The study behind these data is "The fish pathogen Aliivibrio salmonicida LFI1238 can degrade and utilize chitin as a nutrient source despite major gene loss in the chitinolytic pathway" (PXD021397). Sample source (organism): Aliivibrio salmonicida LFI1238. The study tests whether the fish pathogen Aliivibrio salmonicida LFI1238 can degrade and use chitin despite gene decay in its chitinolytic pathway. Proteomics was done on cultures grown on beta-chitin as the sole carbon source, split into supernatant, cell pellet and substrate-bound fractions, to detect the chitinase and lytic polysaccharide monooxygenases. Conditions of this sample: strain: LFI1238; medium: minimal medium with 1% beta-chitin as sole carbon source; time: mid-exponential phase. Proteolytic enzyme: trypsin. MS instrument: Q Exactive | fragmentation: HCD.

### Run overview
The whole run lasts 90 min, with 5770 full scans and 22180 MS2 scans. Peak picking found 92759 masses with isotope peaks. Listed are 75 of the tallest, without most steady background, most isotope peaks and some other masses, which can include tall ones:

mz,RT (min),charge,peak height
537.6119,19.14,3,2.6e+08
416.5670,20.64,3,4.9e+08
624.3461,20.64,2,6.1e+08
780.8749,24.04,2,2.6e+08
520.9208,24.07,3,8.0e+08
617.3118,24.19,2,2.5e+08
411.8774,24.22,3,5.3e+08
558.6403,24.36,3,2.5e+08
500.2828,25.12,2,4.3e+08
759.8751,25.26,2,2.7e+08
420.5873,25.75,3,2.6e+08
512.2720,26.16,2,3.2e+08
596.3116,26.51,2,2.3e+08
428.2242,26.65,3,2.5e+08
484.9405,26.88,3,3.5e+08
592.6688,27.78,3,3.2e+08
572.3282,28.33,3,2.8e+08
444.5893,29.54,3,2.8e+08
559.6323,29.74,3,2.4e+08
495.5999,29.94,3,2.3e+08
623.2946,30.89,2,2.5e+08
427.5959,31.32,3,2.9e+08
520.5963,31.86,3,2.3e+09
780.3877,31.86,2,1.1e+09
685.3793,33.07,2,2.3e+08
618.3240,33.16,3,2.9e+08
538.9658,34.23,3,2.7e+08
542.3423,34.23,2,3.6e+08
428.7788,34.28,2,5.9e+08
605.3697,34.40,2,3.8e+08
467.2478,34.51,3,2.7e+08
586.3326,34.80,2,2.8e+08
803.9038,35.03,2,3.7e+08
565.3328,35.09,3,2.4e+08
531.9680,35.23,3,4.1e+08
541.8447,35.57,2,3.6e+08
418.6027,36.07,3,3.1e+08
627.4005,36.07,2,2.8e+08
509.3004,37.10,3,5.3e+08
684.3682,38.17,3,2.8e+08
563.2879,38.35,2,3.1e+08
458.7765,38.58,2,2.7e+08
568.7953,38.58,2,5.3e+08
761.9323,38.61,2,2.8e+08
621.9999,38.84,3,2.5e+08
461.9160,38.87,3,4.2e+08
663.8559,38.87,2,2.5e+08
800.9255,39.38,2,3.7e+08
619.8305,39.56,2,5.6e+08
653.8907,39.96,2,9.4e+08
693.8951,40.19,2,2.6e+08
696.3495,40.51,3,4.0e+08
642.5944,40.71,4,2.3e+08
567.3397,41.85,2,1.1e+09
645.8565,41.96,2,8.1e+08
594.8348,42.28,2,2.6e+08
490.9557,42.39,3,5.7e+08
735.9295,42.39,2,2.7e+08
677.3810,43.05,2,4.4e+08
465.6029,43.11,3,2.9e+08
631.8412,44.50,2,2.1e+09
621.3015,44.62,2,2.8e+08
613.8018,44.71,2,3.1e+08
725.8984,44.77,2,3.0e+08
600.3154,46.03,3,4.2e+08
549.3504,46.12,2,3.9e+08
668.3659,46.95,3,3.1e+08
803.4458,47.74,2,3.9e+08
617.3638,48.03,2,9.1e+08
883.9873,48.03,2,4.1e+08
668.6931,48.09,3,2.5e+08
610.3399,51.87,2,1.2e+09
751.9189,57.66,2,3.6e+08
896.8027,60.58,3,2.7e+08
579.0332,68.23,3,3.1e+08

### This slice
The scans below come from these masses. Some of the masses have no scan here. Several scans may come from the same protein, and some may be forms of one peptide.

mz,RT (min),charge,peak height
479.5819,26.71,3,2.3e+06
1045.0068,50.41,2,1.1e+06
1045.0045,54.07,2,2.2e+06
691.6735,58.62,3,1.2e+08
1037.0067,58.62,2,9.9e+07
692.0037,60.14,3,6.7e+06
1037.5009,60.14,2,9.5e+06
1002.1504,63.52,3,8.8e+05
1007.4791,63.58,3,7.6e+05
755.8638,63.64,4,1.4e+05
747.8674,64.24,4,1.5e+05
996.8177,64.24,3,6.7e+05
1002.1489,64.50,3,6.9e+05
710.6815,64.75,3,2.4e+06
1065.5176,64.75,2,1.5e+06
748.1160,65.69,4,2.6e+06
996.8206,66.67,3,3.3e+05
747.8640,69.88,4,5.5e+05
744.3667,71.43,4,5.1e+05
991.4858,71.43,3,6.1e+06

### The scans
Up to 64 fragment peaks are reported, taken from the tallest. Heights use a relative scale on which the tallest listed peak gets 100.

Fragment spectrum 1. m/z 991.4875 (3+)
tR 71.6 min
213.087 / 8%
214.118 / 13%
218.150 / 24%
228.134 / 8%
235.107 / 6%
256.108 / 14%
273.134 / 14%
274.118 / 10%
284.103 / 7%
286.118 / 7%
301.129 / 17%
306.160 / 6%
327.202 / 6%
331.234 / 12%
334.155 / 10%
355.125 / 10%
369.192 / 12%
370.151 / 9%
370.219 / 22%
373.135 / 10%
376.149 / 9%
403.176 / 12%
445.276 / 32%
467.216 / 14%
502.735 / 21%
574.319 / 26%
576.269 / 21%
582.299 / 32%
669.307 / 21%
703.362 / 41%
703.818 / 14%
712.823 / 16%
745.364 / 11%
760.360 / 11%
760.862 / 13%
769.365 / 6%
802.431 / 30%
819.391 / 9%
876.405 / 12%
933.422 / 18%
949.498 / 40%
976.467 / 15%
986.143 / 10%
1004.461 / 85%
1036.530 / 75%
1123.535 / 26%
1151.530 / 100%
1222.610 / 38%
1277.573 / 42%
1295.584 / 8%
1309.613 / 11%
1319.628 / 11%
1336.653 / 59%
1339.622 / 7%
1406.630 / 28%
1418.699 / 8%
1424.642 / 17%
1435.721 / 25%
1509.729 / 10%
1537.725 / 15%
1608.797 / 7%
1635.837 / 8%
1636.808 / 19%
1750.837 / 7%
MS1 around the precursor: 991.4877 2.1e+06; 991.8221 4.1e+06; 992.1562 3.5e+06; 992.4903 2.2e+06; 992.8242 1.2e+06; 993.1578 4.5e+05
Labelled peaks:
m/z 213.087: int PD
m/z 214.118: b2
m/z 218.150: y2
m/z 228.134: int NL
m/z 235.107: int SF
m/z 256.108: int WS-H2O
m/z 273.134: int NW-CO
m/z 274.118: int WS
m/z 301.129: int NW
m/z 306.160: int FW-CO
m/z 327.202: int LVN
m/z 331.234: y3
m/z 334.155: int FW
m/z 355.125: int EEN-H2O
m/z 370.219: b3
m/z 373.135: int EEN
m/z 376.149: int PDY
m/z 445.276: y4
m/z 467.216: b8^2+
m/z 502.735: b9^2+
m/z 574.319: y5
m/z 576.269: b10^2+
m/z 582.299: b5
m/z 669.307: b11^2+
m/z 703.362: y6
m/z 703.818: b12-H2O^2+
m/z 712.823: b12^2+
m/z 745.364: b6
m/z 760.360: b13-H2O^2+
m/z 760.862: b13-H2O^2+ iso1
m/z 769.365: b13^2+
m/z 802.431: y7
m/z 876.405: b7
m/z 933.422: b8
m/z 949.498: y8
m/z 976.467: a9
m/z 1004.461: b9
m/z 1036.530: y9
m/z 1123.535: a10
m/z 1151.530: b10
m/z 1222.610: y10
m/z 1319.628: y11-NH3
m/z 1336.653: y11
m/z 1406.630: b12-H2O
m/z 1418.699: y12-NH3
m/z 1424.642: b12
m/z 1435.721: y12
m/z 1509.729: a13
m/z 1537.725: b13
m/z 1635.837: y14
m/z 1750.837: b15
Suggested sequence: NVRPDYMGAFWSLVNWSFVEENLAK - 99%
Source protein: Superoxide dismutase (sodB, B6ENP9)

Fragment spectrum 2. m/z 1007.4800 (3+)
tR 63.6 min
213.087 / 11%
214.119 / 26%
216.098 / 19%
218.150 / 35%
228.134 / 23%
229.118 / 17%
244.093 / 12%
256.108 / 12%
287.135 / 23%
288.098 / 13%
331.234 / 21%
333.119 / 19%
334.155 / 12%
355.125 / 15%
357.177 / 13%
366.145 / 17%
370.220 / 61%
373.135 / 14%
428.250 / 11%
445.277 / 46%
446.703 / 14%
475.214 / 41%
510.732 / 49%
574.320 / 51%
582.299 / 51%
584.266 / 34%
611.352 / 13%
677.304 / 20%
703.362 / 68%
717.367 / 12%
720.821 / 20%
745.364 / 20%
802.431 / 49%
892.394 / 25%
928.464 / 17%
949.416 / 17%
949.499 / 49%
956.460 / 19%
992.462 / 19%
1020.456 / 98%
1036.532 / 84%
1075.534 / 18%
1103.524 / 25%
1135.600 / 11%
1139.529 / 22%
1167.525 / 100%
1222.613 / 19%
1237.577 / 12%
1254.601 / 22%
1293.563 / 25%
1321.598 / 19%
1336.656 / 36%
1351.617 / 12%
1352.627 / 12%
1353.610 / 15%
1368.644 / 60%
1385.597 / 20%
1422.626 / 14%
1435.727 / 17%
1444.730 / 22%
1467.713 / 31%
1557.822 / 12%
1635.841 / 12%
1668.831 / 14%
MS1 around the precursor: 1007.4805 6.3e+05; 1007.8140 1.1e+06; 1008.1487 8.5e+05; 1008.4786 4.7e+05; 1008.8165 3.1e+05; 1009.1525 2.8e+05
Relative to scan 1, this peptide measures about 47.98 Da heavier. Shared peaks include that scan's y2, y3, y4, y5, y6, y7, y8 and y9.
Labelled peaks:
m/z 213.087: int PD
m/z 214.119: b2
m/z 216.098: int EN-CO
m/z 218.150: y2
m/z 228.134: int NL
m/z 229.118: int VE
m/z 244.093: int EN
m/z 331.234: y3
m/z 333.119: int NW[Dioxidation]
m/z 334.155: int FW
m/z 355.125: int EEN-H2O
m/z 357.177: int ENL
m/z 370.220: b3
m/z 373.135: int EEN
m/z 428.250: y4-NH3
m/z 445.277: y4
m/z 446.703: b7^2+
m/z 475.214: b8^2+
m/z 510.732: b9^2+
m/z 574.320: y5
m/z 582.299: b5
m/z 584.266: b10^2+
m/z 677.304: b11^2+
m/z 703.362: y6
m/z 717.367: a6
m/z 720.821: b12^2+
m/z 745.364: b6
m/z 802.431: y7
m/z 892.394: b7
m/z 949.416: b8
m/z 949.499: y8
m/z 956.460: b9-CH4SO
m/z 992.462: a9
m/z 1020.456: b9
m/z 1036.532: y9
m/z 1103.524: b10-CH4SO
m/z 1139.529: a10
m/z 1167.525: b10
m/z 1237.577: y10-NH3
m/z 1254.601: y10
m/z 1351.617: y11-NH3
m/z 1352.627: y11-NH3 iso1
m/z 1353.610: b11
m/z 1368.644: y11
m/z 1422.626: b12-H2O
m/z 1467.713: y12
Suggested sequence: NVRPDYM[Oxidation]GAFWSLVNW[Dioxidation]SFVEENLAK - 90%
Source protein: Superoxide dismutase (sodB, B6ENP9)

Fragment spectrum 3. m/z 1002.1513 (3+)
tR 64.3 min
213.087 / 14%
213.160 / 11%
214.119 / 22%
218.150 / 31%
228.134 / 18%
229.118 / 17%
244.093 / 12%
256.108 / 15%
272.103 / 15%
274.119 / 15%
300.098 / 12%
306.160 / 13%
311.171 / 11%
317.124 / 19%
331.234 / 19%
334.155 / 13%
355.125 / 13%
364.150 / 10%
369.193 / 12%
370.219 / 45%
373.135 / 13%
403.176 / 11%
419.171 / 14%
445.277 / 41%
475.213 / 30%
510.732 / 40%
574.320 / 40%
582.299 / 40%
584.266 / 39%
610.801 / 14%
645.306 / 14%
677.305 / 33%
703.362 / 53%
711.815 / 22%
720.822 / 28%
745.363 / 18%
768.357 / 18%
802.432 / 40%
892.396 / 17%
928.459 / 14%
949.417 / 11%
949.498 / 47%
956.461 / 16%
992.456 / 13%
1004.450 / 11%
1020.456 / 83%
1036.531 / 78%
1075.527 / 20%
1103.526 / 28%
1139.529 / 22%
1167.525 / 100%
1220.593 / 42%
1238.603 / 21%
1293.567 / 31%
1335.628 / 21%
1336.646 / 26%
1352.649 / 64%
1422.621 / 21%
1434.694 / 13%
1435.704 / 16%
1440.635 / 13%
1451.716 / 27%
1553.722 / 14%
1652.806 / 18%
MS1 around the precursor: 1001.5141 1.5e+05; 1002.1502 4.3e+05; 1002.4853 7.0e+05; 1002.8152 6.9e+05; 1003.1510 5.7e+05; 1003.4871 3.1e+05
Relative to scan 2, this peptide measures about 15.99 Da lighter. Recurring here: scan 2's y2, y3, y4, y5, y6, y7, y8 and y9. Moved by the same mass: that scan's y10 to 1238.603, y11 to 1352.649, y12 to 1451.716.
Labelled peaks:
m/z 213.087: int PD
m/z 213.160: int LV
m/z 214.119: b2
m/z 218.150: y2
m/z 228.134: int NL
m/z 229.118: int VE
m/z 244.093: int EN
m/z 256.108: int WS-H2O
m/z 274.119: int WS
m/z 306.160: int FW-CO
m/z 317.124: int NW[Oxidation]
m/z 331.234: y3
m/z 334.155: int FW
m/z 355.125: int EEN-H2O
m/z 370.219: b3
m/z 373.135: int EEN
m/z 445.277: y4
m/z 475.213: b8^2+
m/z 510.732: b9^2+
m/z 574.320: y5
m/z 582.299: b5
m/z 584.266: b10^2+
m/z 610.801: y10-H2O^2+
m/z 677.305: b11^2+
m/z 703.362: y6
m/z 711.815: b12-H2O^2+
m/z 720.822: b12^2+
m/z 745.363: b6
m/z 768.357: b13-H2O^2+
m/z 802.432: y7
m/z 892.396: b7
m/z 949.417: b8
m/z 949.498: y8
m/z 956.461: b9-CH4SO
m/z 992.456: a9
m/z 1020.456: b9
m/z 1036.531: y9
m/z 1103.526: b10-CH4SO
m/z 1139.529: a10
m/z 1167.525: b10
m/z 1220.593: y10-H2O
m/z 1238.603: y10
m/z 1335.628: y11-NH3
m/z 1352.649: y11
m/z 1422.621: b12-H2O
m/z 1434.694: y12-NH3
m/z 1435.704: y12-NH3 iso1
m/z 1440.635: b12
m/z 1451.716: y12
m/z 1553.722: b13
Suggested sequence: NVRPDYM[Oxidation]GAFWSLVNW[Oxidation]SFVEENLAK - 90%
Source protein: Superoxide dismutase (sodB, B6ENP9)

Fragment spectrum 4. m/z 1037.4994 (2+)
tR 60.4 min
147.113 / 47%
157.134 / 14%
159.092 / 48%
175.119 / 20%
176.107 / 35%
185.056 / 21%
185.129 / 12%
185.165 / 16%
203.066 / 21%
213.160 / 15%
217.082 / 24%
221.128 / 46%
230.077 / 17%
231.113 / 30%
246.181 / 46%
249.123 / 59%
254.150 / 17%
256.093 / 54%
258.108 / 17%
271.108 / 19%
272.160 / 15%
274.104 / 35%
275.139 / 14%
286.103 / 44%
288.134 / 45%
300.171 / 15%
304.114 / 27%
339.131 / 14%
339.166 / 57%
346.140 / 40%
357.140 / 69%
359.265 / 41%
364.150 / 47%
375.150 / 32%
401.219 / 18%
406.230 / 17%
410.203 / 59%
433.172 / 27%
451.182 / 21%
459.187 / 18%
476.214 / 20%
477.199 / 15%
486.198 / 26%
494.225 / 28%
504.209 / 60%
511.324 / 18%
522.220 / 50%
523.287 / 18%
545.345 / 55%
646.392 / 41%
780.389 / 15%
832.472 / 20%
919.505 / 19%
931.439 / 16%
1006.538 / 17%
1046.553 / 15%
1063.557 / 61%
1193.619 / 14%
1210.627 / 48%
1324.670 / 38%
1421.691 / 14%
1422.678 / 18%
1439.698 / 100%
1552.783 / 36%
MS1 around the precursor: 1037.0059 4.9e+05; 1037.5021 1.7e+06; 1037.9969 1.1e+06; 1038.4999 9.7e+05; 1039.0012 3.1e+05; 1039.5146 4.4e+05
Labelled peaks:
m/z 147.113: y1
m/z 157.134: int AI-CO
m/z 159.092: W immonium
m/z 185.056: int DS-H2O
m/z 185.129: int AI
m/z 185.165: int LV-CO
m/z 203.066: int DS
m/z 213.160: int LV
m/z 217.082: int TD
m/z 221.128: a2
m/z 230.077: int N[Deamidated]N
m/z 231.113: b2-H2O
m/z 246.181: y2
m/z 249.123: b2
m/z 254.150: int SAI-H2O
m/z 256.093: int DSA-H2O
m/z 272.160: int SAI
m/z 274.104: int DSA
m/z 286.103: int TDS-H2O
m/z 288.134: int WT
m/z 300.171: int WL
m/z 304.114: int TDS
m/z 346.140: b3-H2O
m/z 359.265: y3
m/z 364.150: b3
m/z 375.150: int TDSA
m/z 401.219: int TWL
m/z 433.172: b4-H2O
m/z 451.182: b4
m/z 494.225: a5
m/z 504.209: b5-H2O
m/z 522.220: b5
m/z 545.345: y4
m/z 646.392: y5
m/z 832.472: y6
m/z 919.505: y7
m/z 1006.538: y8
m/z 1063.557: y9
m/z 1210.627: y10
m/z 1324.670: y11
m/z 1421.691: y12-H2O
m/z 1422.678: y12-NH3
m/z 1439.698: y12
m/z 1552.783: y13
Suggested sequence: FTDSAIN[Deamidated]NFGSSWTWLVK - 95%
Source protein: Superoxide dismutase (sodB, B6ENP9)

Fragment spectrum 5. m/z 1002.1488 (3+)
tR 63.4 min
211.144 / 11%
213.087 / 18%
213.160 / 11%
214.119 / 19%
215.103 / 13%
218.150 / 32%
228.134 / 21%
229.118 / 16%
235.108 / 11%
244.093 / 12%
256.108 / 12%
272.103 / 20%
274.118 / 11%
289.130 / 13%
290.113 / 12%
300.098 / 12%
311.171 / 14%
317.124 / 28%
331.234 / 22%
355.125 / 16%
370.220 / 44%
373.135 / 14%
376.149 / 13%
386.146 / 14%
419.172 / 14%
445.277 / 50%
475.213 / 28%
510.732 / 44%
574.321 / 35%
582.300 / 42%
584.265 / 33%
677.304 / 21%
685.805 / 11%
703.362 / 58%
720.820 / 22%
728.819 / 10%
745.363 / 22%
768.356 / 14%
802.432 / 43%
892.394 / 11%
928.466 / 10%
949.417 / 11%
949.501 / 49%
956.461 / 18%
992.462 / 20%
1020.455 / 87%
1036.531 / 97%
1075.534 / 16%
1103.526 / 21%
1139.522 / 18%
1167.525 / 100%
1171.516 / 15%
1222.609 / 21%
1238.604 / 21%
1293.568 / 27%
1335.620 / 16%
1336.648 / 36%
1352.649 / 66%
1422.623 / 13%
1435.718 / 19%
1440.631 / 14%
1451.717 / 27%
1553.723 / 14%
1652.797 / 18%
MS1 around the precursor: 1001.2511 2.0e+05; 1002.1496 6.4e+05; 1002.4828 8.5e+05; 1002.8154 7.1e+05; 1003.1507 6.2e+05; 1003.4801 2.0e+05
The same precursor as scan 3. Recurring here: scan 3's y5, y6, y7, y8, y9, y10, y11 and y12.
Labelled peaks:
m/z 213.087: int PD
m/z 213.160: int LV
m/z 214.119: b2
m/z 218.150: y2
m/z 228.134: int NL
m/z 229.118: int VE
m/z 235.108: int SF
m/z 244.093: int EN
m/z 256.108: int WS-H2O
m/z 272.103: int W[Oxidation]S-H2O
m/z 274.118: int WS
m/z 289.130: int NW[Oxidation]-CO
m/z 290.113: int W[Oxidation]S
m/z 317.124: int NW[Oxidation]
m/z 331.234: y3
m/z 355.125: int EEN-H2O
m/z 370.220: b3
m/z 373.135: int EEN
m/z 376.149: int PDY
m/z 445.277: y4
m/z 475.213: b8^2+
m/z 510.732: b9^2+
m/z 574.321: y5
m/z 582.300: b5
m/z 584.265: b10^2+
m/z 677.304: b11^2+
m/z 703.362: y6
m/z 720.820: b12^2+
m/z 745.363: b6
m/z 768.356: b13-H2O^2+
m/z 802.432: y7
m/z 892.394: b7
m/z 949.417: b8
m/z 949.501: y8
m/z 956.461: b9-CH4SO
m/z 992.462: a9
m/z 1020.455: b9
m/z 1036.531: y9
m/z 1103.526: b10-CH4SO
m/z 1167.525: b10
m/z 1238.604: y10
m/z 1352.649: y11
m/z 1422.623: b12-H2O
m/z 1440.631: b12
m/z 1451.717: y12
m/z 1553.723: b13
m/z 1652.797: b14
Suggested sequence: NVRPDYM[Oxidation]GAFWSLVNW[Oxidation]SFVEENLAK - 75% or something else - 25%
Source protein: Superoxide dismutase (sodB, B6ENP9), if the peptide is right

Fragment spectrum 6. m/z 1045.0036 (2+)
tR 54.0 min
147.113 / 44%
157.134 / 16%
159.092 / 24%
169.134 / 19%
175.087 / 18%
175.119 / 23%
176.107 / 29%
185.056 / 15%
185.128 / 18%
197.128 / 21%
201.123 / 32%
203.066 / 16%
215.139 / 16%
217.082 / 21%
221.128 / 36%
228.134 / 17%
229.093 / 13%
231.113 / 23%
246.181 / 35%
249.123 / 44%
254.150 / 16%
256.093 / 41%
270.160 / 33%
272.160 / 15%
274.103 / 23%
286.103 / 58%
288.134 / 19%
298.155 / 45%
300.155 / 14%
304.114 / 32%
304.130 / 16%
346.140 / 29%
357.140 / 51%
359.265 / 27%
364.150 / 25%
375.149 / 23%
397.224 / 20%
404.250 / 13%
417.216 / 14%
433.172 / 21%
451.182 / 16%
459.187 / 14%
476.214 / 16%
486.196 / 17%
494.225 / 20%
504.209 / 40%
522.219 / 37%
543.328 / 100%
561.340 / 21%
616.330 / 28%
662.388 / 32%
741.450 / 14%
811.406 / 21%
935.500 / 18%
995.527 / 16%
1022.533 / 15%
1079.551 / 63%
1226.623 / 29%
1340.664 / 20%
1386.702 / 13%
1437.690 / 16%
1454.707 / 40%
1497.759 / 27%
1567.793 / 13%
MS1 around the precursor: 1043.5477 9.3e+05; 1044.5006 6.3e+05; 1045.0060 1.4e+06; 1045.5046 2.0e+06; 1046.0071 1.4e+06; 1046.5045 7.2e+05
Relative to scan 4, the neutral mass is about 15.01 Da heavier. Recurring here: scan 4's b2, b3, b4, b5, y1, y2 and y3. Shifted by that mass: that scan's y12 to 1454.707, y13 to 1567.793.
Labelled peaks:
m/z 147.113: y1
m/z 157.134: int AI-CO
m/z 159.092: W immonium
m/z 185.056: int DS-H2O
m/z 185.128: int AI
m/z 203.066: int DS
m/z 217.082: int TD
m/z 221.128: a2
m/z 228.134: int IN
m/z 229.093: int NN
m/z 231.113: b2-H2O
m/z 246.181: y2
m/z 249.123: b2
m/z 254.150: int SAI-H2O
m/z 256.093: int DSA-H2O
m/z 272.160: int SAI
m/z 274.103: int DSA
m/z 286.103: int TDS-H2O
m/z 288.134: int WT
m/z 304.114: int TDS
m/z 304.130: int TW[Oxidation]
m/z 346.140: b3-H2O
m/z 359.265: y3
m/z 364.150: b3
m/z 375.149: int TDSA
m/z 417.216: int TW[Oxidation]L
m/z 433.172: b4-H2O
m/z 451.182: b4
m/z 494.225: a5
m/z 504.209: b5-H2O
m/z 522.219: b5
m/z 543.328: y4-H2O
m/z 561.340: y4
m/z 662.388: y5
m/z 811.406: y14-NH3^2+
m/z 935.500: y7
m/z 1022.533: y8
m/z 1079.551: y9
m/z 1226.623: y10
m/z 1340.664: y11
m/z 1437.690: y12-NH3
m/z 1454.707: y12
m/z 1567.793: y13
Suggested sequence: FTDSAINNFGSSWTW[Oxidation]LVK - 90%
Source protein: Superoxide dismutase (sodB, B6ENP9)

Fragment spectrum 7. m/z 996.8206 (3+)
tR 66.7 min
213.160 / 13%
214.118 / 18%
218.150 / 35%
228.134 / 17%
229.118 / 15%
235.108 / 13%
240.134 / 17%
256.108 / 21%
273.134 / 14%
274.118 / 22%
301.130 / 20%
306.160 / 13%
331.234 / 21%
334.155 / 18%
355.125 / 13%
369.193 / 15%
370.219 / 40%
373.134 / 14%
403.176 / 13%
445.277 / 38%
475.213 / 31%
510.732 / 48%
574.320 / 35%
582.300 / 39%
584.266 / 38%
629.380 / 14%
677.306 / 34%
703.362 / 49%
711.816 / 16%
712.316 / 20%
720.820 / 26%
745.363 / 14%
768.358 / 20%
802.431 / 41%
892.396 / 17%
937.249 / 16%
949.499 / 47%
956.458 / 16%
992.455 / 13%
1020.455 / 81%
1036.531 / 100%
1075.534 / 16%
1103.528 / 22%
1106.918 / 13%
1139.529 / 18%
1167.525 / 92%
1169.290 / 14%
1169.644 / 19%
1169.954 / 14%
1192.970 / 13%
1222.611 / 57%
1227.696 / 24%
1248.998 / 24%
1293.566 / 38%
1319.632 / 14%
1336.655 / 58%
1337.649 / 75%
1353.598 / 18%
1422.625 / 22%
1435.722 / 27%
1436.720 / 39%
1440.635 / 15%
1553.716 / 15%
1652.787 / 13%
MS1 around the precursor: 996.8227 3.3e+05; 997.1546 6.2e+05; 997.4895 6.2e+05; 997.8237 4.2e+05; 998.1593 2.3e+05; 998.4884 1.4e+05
Compared with scan 3, the neutral mass is about 15.99 Da lighter. Shared peaks include that scan's y2, y3, y4, y5, y6, y7, y8 and y9. Moved by the same mass: scan 3's y10 to 1222.611, y11 to 1336.655, y12 to 1435.722.
Labelled peaks:
m/z 213.160: int LV
m/z 214.118: b2
m/z 218.150: y2
m/z 228.134: int NL
m/z 229.118: int VE
m/z 235.108: int SF
m/z 256.108: int WS-H2O
m/z 273.134: int NW-CO
m/z 274.118: int WS
m/z 301.130: int NW
m/z 306.160: int FW-CO
m/z 331.234: y3
m/z 334.155: int FW
m/z 355.125: int EEN-H2O
m/z 370.219: b3
m/z 373.134: int EEN
m/z 445.277: y4
m/z 475.213: b8^2+
m/z 510.732: b9^2+
m/z 574.320: y5
m/z 582.300: b5
m/z 584.266: b10^2+
m/z 677.306: b11^2+
m/z 703.362: y6
m/z 711.816: b12-H2O^2+
m/z 712.316: b12-H2O^2+ iso1
m/z 720.820: b12^2+
m/z 745.363: b6
m/z 768.358: b13-H2O^2+
m/z 802.431: y7
m/z 892.396: b7
m/z 949.499: y8
m/z 956.458: b9-CH4SO
m/z 992.455: a9
m/z 1020.455: b9
m/z 1036.531: y9
m/z 1103.528: b10-CH4SO
m/z 1139.529: a10
m/z 1167.525: b10
m/z 1222.611: y10
m/z 1319.632: y11-NH3
m/z 1336.655: y11
m/z 1337.649: y11 iso1
m/z 1353.598: b11
m/z 1422.625: b12-H2O
m/z 1435.722: y12
m/z 1436.720: y12 iso1
m/z 1440.635: b12
m/z 1553.716: b13
m/z 1652.787: b14
Suggested sequence: NVRPDYM[Oxidation]GAFWSLVNWSFVEENLAK - 99%
Source protein: Superoxide dismutase (sodB, B6ENP9)

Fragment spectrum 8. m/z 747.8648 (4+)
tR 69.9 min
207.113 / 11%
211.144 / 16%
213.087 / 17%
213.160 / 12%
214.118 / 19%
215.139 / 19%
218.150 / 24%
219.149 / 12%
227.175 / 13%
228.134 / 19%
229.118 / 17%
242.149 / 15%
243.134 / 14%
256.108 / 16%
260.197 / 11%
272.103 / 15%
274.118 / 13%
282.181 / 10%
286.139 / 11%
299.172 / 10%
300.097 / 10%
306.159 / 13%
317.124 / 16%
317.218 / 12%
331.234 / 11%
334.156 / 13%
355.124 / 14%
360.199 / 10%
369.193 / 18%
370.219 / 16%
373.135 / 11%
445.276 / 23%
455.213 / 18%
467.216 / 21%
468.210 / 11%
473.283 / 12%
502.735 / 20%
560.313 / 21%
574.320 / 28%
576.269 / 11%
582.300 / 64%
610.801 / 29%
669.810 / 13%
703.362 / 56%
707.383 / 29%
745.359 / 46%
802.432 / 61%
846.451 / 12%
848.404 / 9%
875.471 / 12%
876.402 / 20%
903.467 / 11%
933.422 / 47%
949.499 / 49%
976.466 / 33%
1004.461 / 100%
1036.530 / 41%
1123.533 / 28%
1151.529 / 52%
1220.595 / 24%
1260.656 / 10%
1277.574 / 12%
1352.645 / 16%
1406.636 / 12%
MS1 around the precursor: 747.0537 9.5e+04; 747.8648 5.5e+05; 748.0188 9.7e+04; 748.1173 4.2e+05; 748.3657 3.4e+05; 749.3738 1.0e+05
The same neutral mass as scan 7, in a different charge state, but 3 min later. A modification may sit on another residue here, which would move the fragments between the two sites. The peaks in common include that scan's y2, y3, y4, y5, y6, y7, y8 and y9.
Labelled peaks:
m/z 213.087: int PD
m/z 213.160: int LV
m/z 214.118: b2
m/z 218.150: y2
m/z 228.134: int NL
m/z 229.118: int VE
m/z 256.108: int WS-H2O
m/z 274.118: int WS
m/z 299.172: int NLA
m/z 306.159: int FW-CO
m/z 317.124: int NW[Oxidation]
m/z 331.234: y3
m/z 334.156: int FW
m/z 355.124: int EEN-H2O
m/z 370.219: b3
m/z 373.135: int EEN
m/z 445.276: y4
m/z 467.216: b8^2+
m/z 502.735: b9^2+
m/z 574.320: y5
m/z 576.269: b10^2+
m/z 582.300: b5
m/z 610.801: y10-H2O^2+
m/z 703.362: y6
m/z 745.359: b6
m/z 802.432: y7
m/z 848.404: a7
m/z 876.402: b7
m/z 933.422: b8
m/z 949.499: y8
m/z 976.466: a9
m/z 1004.461: b9
m/z 1036.530: y9
m/z 1123.533: a10
m/z 1151.529: b10
m/z 1220.595: y10-H2O
m/z 1352.645: y11
m/z 1406.636: b12-H2O
Suggested sequence: NVRPDYMGAFWSLVNW[Oxidation]SFVEENLAK - 95%
Source protein: Superoxide dismutase (sodB, B6ENP9)

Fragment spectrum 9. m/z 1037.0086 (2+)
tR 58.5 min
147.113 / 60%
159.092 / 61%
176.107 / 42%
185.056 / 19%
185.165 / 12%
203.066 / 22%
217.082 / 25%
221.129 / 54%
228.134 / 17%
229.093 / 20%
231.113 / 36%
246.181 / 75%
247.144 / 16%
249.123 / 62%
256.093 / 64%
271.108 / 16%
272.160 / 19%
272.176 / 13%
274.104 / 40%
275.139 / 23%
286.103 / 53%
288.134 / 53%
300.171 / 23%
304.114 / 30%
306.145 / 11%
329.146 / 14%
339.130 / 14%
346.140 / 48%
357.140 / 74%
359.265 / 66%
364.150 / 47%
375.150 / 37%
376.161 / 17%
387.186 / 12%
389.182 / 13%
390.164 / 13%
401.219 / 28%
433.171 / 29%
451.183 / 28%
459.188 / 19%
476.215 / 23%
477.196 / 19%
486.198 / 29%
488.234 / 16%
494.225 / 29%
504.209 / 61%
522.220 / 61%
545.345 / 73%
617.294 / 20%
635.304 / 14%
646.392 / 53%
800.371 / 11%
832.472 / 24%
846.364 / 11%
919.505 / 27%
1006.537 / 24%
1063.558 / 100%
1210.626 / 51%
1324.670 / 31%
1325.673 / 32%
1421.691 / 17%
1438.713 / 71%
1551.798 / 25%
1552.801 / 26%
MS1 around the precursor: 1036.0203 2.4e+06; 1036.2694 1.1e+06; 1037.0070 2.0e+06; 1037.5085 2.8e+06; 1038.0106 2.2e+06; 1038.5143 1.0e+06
Relative to scan 4, the neutral mass is about 0.98 Da lighter. Recurring here: scan 4's y4, y5, y6, y7, y8, y9, y10 and y11. Moved by the same mass: that scan's y12 to 1438.713, y13 to 1551.798.
Labelled peaks:
m/z 147.113: y1
m/z 159.092: W immonium
m/z 185.056: int DS-H2O
m/z 203.066: int DS
m/z 217.082: int TD
m/z 221.129: a2
m/z 228.134: int IN
m/z 229.093: int NN
m/z 231.113: b2-H2O
m/z 246.181: y2
m/z 249.123: b2
m/z 256.093: int DSA-H2O
m/z 272.160: int SAI
m/z 272.176: int WL-CO
m/z 274.104: int DSA
m/z 286.103: int TDS-H2O
m/z 288.134: int WT
m/z 300.171: int WL
m/z 304.114: int TDS
m/z 346.140: b3-H2O
m/z 359.265: y3
m/z 364.150: b3
m/z 375.150: int TDSA
m/z 376.161: int NNF
m/z 387.186: int DSAI
m/z 401.219: int TWL
m/z 433.171: b4-H2O
m/z 451.183: b4
m/z 494.225: a5
m/z 504.209: b5-H2O
m/z 522.220: b5
m/z 545.345: y4
m/z 617.294: b6-H2O
m/z 635.304: b6
m/z 646.392: y5
m/z 832.472: y6
m/z 846.364: b8-NH3
m/z 919.505: y7
m/z 1006.537: y8
m/z 1063.558: y9
m/z 1210.626: y10
m/z 1324.670: y11
m/z 1325.673: y11 iso1
m/z 1421.691: y12-NH3
m/z 1438.713: y12
m/z 1551.798: y13
m/z 1552.801: y13 iso1
Suggested sequence: FTDSAINNFGSSWTWLVK - 99%
Source protein: Superoxide dismutase (sodB, B6ENP9)

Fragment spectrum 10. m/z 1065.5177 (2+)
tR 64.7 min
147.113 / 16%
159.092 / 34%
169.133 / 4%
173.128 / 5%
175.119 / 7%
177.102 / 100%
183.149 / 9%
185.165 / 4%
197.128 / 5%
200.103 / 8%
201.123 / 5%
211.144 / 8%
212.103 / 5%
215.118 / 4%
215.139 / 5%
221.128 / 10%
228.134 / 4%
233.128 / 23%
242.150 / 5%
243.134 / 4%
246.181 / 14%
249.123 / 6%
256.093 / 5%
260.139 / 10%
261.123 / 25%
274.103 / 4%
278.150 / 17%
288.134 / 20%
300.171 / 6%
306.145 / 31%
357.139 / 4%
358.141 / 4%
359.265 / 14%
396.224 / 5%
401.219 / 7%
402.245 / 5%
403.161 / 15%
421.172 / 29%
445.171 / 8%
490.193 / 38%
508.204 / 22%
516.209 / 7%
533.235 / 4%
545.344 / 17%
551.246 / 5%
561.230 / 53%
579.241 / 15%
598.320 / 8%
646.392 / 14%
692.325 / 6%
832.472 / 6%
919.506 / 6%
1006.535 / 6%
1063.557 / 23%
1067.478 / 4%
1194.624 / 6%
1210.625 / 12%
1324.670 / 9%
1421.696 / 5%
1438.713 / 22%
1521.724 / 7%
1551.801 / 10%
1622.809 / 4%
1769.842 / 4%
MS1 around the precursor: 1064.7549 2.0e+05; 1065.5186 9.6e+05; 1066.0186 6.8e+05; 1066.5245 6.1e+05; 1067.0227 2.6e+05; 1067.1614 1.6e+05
Against scan 9, this peptide measures about 57.02 Da heavier. Recurring here: scan 9's y6, y7, y8, y9, y10, y11, y12 and y13. Shifted by that mass: scan 9's b2 to 306.145, b3 to 421.172, b4 to 508.204, b5 to 579.241, b6 to 692.325.
Labelled peaks:
m/z 147.113: y1
m/z 159.092: W immonium
m/z 177.102: a1
m/z 228.134: int IN
m/z 246.181: y2
m/z 256.093: int DSA-H2O
m/z 274.103: int DSA
m/z 278.150: a2
m/z 288.134: b2-H2O
m/z 300.171: int WL
m/z 306.145: b2
m/z 359.265: y3
m/z 401.219: int TWL
m/z 403.161: b3-H2O
m/z 421.172: b3
m/z 490.193: b4-H2O
m/z 508.204: b4
m/z 545.344: y4
m/z 551.246: a5
m/z 561.230: b5-H2O
m/z 579.241: b5
m/z 646.392: y5
m/z 692.325: b6
m/z 832.472: y6
m/z 919.506: y7
m/z 1006.535: y8
m/z 1063.557: y9
m/z 1067.478: b9
m/z 1210.625: y10
m/z 1324.670: y11
m/z 1421.696: y12-NH3
m/z 1438.713: y12
m/z 1551.801: y13
Suggested sequence: [Carbamidomethyl]-FTDSAINNFGSSWTWLVK - 75% or something else - 25%
Source protein: Superoxide dismutase (sodB, B6ENP9), if the peptide is right

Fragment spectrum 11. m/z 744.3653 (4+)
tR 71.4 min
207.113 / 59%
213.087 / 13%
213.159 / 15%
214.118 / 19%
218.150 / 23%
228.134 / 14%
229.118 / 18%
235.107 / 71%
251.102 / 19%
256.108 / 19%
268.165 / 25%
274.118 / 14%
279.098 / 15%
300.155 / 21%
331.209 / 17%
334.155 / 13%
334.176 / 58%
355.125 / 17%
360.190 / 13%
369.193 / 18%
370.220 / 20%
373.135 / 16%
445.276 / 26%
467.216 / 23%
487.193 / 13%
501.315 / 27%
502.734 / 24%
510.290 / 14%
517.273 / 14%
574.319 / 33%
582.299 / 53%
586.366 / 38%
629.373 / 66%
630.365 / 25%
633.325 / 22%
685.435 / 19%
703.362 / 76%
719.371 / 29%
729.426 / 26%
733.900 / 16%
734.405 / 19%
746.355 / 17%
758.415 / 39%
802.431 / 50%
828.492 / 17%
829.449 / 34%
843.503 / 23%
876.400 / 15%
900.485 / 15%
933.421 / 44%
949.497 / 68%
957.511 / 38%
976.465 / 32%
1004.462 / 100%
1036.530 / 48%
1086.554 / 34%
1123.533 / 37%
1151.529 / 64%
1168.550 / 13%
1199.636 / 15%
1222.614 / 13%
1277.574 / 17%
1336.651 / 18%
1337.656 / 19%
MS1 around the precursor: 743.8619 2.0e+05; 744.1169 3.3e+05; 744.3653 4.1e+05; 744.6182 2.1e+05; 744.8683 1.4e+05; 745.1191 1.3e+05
Labelled peaks:
m/z 207.113: int SF-CO
m/z 213.087: int PD
m/z 213.159: int LV
m/z 214.118: b2
m/z 218.150: y2
m/z 228.134: int NL
m/z 229.118: int VE
m/z 235.107: int SF
m/z 251.102: int DY-CO
m/z 256.108: int WS-H2O
m/z 274.118: int WS
m/z 279.098: int DY
m/z 334.155: int FW
m/z 334.176: int SFV
m/z 355.125: int EEN-H2O
m/z 370.220: b3
m/z 373.135: int EEN
m/z 445.276: y4
m/z 467.216: b8^2+
m/z 502.734: b9^2+
m/z 574.319: y5
m/z 582.299: b5
m/z 703.362: y6
m/z 802.431: y7
m/z 876.400: b7
m/z 933.421: b8
m/z 949.497: y8
m/z 976.465: a9
m/z 1004.462: b9
m/z 1036.530: y9
m/z 1123.533: a10
m/z 1151.529: b10
m/z 1222.614: y10
m/z 1336.651: y11
m/z 1337.656: y11 iso1
Suggested sequence: NVRPDYMGAFWSLVNWSFVEENLAK picked at isotope +2 - 90% or NVRPDYMGAFWSLVN[Deamidated]WSFVEENLAK picked at isotope +1 - 5%
Either deamidation, or the instrument picked a heavier isotope.
Source protein: Superoxide dismutase (sodB, B6ENP9)

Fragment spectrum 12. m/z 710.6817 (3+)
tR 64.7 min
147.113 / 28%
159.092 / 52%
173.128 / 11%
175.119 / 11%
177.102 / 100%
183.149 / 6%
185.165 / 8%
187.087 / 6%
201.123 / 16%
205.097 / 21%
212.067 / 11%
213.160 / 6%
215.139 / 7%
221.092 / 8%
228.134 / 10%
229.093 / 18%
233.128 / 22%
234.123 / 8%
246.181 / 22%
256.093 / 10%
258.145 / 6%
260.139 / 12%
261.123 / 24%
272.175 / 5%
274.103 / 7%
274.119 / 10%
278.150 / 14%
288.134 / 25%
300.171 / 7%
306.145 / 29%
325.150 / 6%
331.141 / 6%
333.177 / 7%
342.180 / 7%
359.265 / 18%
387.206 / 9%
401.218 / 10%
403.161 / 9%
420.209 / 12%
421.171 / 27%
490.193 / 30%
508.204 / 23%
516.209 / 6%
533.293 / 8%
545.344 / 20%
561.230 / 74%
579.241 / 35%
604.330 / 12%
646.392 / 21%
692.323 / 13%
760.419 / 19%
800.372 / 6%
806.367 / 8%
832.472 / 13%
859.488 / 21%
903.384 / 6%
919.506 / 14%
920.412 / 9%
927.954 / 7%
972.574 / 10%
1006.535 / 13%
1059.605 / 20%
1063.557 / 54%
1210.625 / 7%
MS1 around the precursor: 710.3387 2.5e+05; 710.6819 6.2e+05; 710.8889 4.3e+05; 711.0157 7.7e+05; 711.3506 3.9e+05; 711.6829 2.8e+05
Against scan 9, this peptide measures about 57.02 Da heavier. Shared peaks include scan 9's y3, y4, y5, y6, y7, y8, y9 and y10. Moved by the same mass: scan 9's b2 to 306.145, b3 to 421.171, b4 to 508.204, b5 to 579.241, b6 to 692.323.
Labelled peaks:
m/z 147.113: y1
m/z 159.092: W immonium
m/z 177.102: a1
m/z 185.165: int LV-CO
m/z 205.097: b1
m/z 213.160: int LV
m/z 228.134: int IN
m/z 229.093: int NN
m/z 246.181: y2
m/z 256.093: int DSA-H2O
m/z 272.175: int WL-CO
m/z 274.103: int DSA
m/z 274.119: int SW
m/z 278.150: a2
m/z 288.134: b2-H2O
m/z 300.171: int WL
m/z 306.145: b2
m/z 342.180: int INN
m/z 359.265: y3
m/z 401.218: int TWL
m/z 403.161: b3-H2O
m/z 421.171: b3
m/z 490.193: b4-H2O
m/z 508.204: b4
m/z 545.344: y4
m/z 561.230: b5-H2O
m/z 579.241: b5
m/z 646.392: y5
m/z 692.323: b6
m/z 806.367: b7
m/z 832.472: y6
m/z 903.384: b8-NH3
m/z 919.506: y7
m/z 920.412: b8
m/z 1006.535: y8
m/z 1063.557: y9
m/z 1210.625: y10
Suggested sequence: [Carbamidomethyl]-FTDSAINNFGSSWTWLVK - 90%
Source protein: Superoxide dismutase (sodB, B6ENP9)

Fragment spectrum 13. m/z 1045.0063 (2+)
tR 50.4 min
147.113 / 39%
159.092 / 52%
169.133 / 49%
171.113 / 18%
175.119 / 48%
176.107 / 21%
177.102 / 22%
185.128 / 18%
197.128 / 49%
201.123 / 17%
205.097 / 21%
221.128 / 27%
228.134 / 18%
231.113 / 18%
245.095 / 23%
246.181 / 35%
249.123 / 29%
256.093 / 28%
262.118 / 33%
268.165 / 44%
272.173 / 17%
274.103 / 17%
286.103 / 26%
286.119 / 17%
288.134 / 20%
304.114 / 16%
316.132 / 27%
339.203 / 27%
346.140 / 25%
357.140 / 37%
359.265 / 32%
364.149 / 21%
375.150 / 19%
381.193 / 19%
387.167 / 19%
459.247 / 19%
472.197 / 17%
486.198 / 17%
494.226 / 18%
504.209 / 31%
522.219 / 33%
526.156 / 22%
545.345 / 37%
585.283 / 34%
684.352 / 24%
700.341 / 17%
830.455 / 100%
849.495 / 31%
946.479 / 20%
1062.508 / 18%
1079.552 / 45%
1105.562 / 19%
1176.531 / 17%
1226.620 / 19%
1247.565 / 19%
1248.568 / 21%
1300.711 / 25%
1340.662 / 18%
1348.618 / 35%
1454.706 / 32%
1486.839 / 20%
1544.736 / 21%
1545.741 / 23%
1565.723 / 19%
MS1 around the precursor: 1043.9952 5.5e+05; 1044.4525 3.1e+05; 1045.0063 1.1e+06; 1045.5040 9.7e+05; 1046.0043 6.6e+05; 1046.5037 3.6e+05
The same precursor as scan 6, but 4 min earlier. A modification may sit on another residue here, which would move the fragments between the two sites. Recurring here: that scan's b5, y1, y2, y3, y9, y10, y11 and y12.
Labelled peaks:
m/z 147.113: y1
m/z 159.092: W immonium
m/z 221.128: a2
m/z 231.113: b2-H2O
m/z 246.181: y2
m/z 249.123: b2
m/z 256.093: int DSA-H2O
m/z 274.103: int DSA
m/z 286.103: int TDS-H2O
m/z 304.114: int TDS
m/z 346.140: b3-H2O
m/z 359.265: y3
m/z 364.149: b3
m/z 375.150: int TDSA
m/z 494.226: a5
m/z 504.209: b5-H2O
m/z 522.219: b5
m/z 545.345: y4
m/z 830.455: y6-H2O
m/z 1079.552: y9
m/z 1226.620: y10
m/z 1340.662: y11
m/z 1454.706: y12
Suggested sequence: FTDSAINNFGSSW[Oxidation]TWLVK - 70% or something else - 30%
Source protein: Superoxide dismutase (sodB, B6ENP9), if the peptide is right

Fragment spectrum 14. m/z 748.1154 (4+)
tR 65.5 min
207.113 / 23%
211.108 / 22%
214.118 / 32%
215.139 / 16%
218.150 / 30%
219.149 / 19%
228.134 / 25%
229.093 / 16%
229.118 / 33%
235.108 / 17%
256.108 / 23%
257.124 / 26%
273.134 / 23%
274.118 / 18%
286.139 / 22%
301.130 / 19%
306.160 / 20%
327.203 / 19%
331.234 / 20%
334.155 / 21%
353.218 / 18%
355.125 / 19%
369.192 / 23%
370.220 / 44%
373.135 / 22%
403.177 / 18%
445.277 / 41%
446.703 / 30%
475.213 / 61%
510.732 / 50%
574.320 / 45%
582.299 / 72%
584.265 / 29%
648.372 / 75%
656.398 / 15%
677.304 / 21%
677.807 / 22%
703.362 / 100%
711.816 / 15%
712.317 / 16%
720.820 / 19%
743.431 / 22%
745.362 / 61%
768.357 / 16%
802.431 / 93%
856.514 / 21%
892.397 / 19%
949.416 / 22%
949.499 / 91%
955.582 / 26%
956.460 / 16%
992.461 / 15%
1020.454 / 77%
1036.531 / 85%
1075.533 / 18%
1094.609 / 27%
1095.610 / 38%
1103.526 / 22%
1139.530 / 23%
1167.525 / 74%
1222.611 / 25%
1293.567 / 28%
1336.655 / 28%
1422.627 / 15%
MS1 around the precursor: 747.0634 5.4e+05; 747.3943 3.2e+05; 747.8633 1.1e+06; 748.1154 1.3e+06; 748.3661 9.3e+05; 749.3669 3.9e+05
Labelled peaks:
m/z 207.113: int SF-CO
m/z 211.108: int VE-H2O
m/z 214.118: b2
m/z 218.150: y2
m/z 228.134: int NL
m/z 229.118: int VE
m/z 235.108: int SF
m/z 256.108: int WS-H2O
m/z 273.134: int NW-CO
m/z 274.118: int WS
m/z 301.130: int NW
m/z 306.160: int FW-CO
m/z 327.203: int LVN
m/z 331.234: y3
m/z 334.155: int FW
m/z 355.125: int EEN-H2O
m/z 370.220: b3
m/z 373.135: int EEN
m/z 445.277: y4
m/z 446.703: b7^2+
m/z 475.213: b8^2+
m/z 510.732: b9^2+
m/z 574.320: y5
m/z 582.299: b5
m/z 584.265: b10^2+
m/z 677.304: b11^2+
m/z 677.807: b11^2+ iso1
m/z 703.362: y6
m/z 711.816: b12-H2O^2+
m/z 712.317: b12-H2O^2+ iso1
m/z 720.820: b12^2+
m/z 745.362: b6
m/z 768.357: b13-H2O^2+
m/z 802.431: y7
m/z 892.397: b7
m/z 949.416: b8
m/z 949.499: y8
m/z 956.460: b9-CH4SO
m/z 992.461: a9
m/z 1020.454: b9
m/z 1036.531: y9
m/z 1103.526: b10-CH4SO
m/z 1139.530: a10
m/z 1167.525: b10
m/z 1222.611: y10
m/z 1336.655: y11
m/z 1422.627: b12-H2O
Suggested sequence: NVRPDYM[Oxidation]GAFWSLVNWSFVEENLAK picked at isotope +1 - 99%
Source protein: Superoxide dismutase (sodB, B6ENP9)

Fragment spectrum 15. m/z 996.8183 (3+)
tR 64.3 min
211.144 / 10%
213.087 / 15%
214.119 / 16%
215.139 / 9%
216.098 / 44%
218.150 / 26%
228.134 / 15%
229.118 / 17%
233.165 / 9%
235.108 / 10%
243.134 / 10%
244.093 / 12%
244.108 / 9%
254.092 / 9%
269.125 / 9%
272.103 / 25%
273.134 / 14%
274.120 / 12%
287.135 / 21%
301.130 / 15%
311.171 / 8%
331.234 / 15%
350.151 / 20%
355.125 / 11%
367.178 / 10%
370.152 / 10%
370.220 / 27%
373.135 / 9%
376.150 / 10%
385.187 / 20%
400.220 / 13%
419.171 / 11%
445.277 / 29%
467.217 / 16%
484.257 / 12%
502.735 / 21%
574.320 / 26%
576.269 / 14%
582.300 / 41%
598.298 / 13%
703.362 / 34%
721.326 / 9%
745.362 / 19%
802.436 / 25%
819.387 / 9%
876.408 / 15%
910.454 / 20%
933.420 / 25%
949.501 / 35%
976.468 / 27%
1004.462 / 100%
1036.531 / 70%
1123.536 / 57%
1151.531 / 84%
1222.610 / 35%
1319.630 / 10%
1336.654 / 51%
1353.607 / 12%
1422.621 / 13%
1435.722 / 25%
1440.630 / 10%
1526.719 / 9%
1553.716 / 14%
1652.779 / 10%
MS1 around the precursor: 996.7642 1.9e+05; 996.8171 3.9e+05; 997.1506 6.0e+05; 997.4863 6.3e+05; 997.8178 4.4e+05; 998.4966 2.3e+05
Same neutral mass as scan 8, at another charge, but 6 min earlier. A modification may sit on another residue here, which would move the fragments between the two sites. Recurring here: scan 8's y2, y3, y4, y5, y6, y7, y8 and y9.
Labelled peaks:
m/z 213.087: int PD
m/z 214.119: b2
m/z 216.098: int EN-CO
m/z 218.150: y2
m/z 228.134: int NL
m/z 229.118: int VE
m/z 235.108: int SF
m/z 244.093: int EN
m/z 273.134: int NW-CO
m/z 274.120: int WS
m/z 301.130: int NW
m/z 331.234: y3
m/z 350.151: int FW[Oxidation]
m/z 355.125: int EEN-H2O
m/z 370.220: b3
m/z 373.135: int EEN
m/z 376.150: int PDY
m/z 445.277: y4
m/z 467.217: b8^2+
m/z 502.735: b9^2+
m/z 574.320: y5
m/z 576.269: b10^2+
m/z 582.300: b5
m/z 703.362: y6
m/z 745.362: b6
m/z 802.436: y7
m/z 876.408: b7
m/z 910.454: y15-H2O^2+
m/z 933.420: b8
m/z 949.501: y8
m/z 976.468: a9
m/z 1004.462: b9
m/z 1036.531: y9
m/z 1123.536: a10
m/z 1151.531: b10
m/z 1222.610: y10
m/z 1319.630: y11-NH3
m/z 1336.654: y11
m/z 1353.607: b11
m/z 1422.621: b12-H2O
m/z 1435.722: y12
m/z 1440.630: b12
m/z 1553.716: b13
m/z 1652.779: b14
Suggested sequence: NVRPDYMGAFW[Oxidation]SLVNWSFVEENLAK - 99%
Source protein: Superoxide dismutase (sodB, B6ENP9)

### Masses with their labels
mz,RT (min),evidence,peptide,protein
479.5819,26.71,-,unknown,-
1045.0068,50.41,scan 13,FTDSAINNFGSSW[Oxidation]TWLVK (uncertain),"sodB, if the peptide is right"
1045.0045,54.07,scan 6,FTDSAINNFGSSWTW[Oxidation]LVK,sodB
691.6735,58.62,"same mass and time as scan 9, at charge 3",FTDSAINNFGSSWTWLVK,sodB
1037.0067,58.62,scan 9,FTDSAINNFGSSWTWLVK,sodB
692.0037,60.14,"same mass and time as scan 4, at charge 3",FTDSAIN[Deamidated]NFGSSWTWLVK,sodB
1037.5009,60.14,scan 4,FTDSAIN[Deamidated]NFGSSWTWLVK,sodB
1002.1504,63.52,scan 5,NVRPDYM[Oxidation]GAFWSLVNW[Oxidation]SFVEENLAK (uncertain),"sodB, if the peptide is right"
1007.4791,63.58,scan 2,NVRPDYM[Oxidation]GAFWSLVNW[Dioxidation]SFVEENLAK,sodB
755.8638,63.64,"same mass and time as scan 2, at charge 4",NVRPDYM[Oxidation]GAFWSLVNW[Dioxidation]SFVEENLAK,sodB
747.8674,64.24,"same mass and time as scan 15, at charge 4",NVRPDYMGAFW[Oxidation]SLVNWSFVEENLAK,sodB
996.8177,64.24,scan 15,NVRPDYMGAFW[Oxidation]SLVNWSFVEENLAK,sodB
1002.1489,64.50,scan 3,NVRPDYM[Oxidation]GAFWSLVNW[Oxidation]SFVEENLAK,sodB
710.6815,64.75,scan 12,[Carbamidomethyl]-FTDSAINNFGSSWTWLVK,sodB
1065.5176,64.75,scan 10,[Carbamidomethyl]-FTDSAINNFGSSWTWLVK (uncertain),"sodB, if the peptide is right"
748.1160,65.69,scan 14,NVRPDYM[Oxidation]GAFWSLVNWSFVEENLAK picked at isotope +1,sodB
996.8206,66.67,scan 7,NVRPDYM[Oxidation]GAFWSLVNWSFVEENLAK,sodB
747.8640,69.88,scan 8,NVRPDYMGAFWSLVNW[Oxidation]SFVEENLAK,sodB
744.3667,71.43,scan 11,NVRPDYMGAFWSLVNWSFVEENLAK picked at isotope +2,sodB
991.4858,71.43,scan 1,NVRPDYMGAFWSLVNWSFVEENLAK,sodB

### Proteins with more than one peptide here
- Scans 1, 2, 3, 4, 6, 7, 8, 9, 11, 12, 14 and 15: 2 peptides of Superoxide dismutase (sodB, B6ENP9). These scans cover residues 111-128 and 170-194 of its 194 residues. Scans 5, 10 and 13 may belong here too.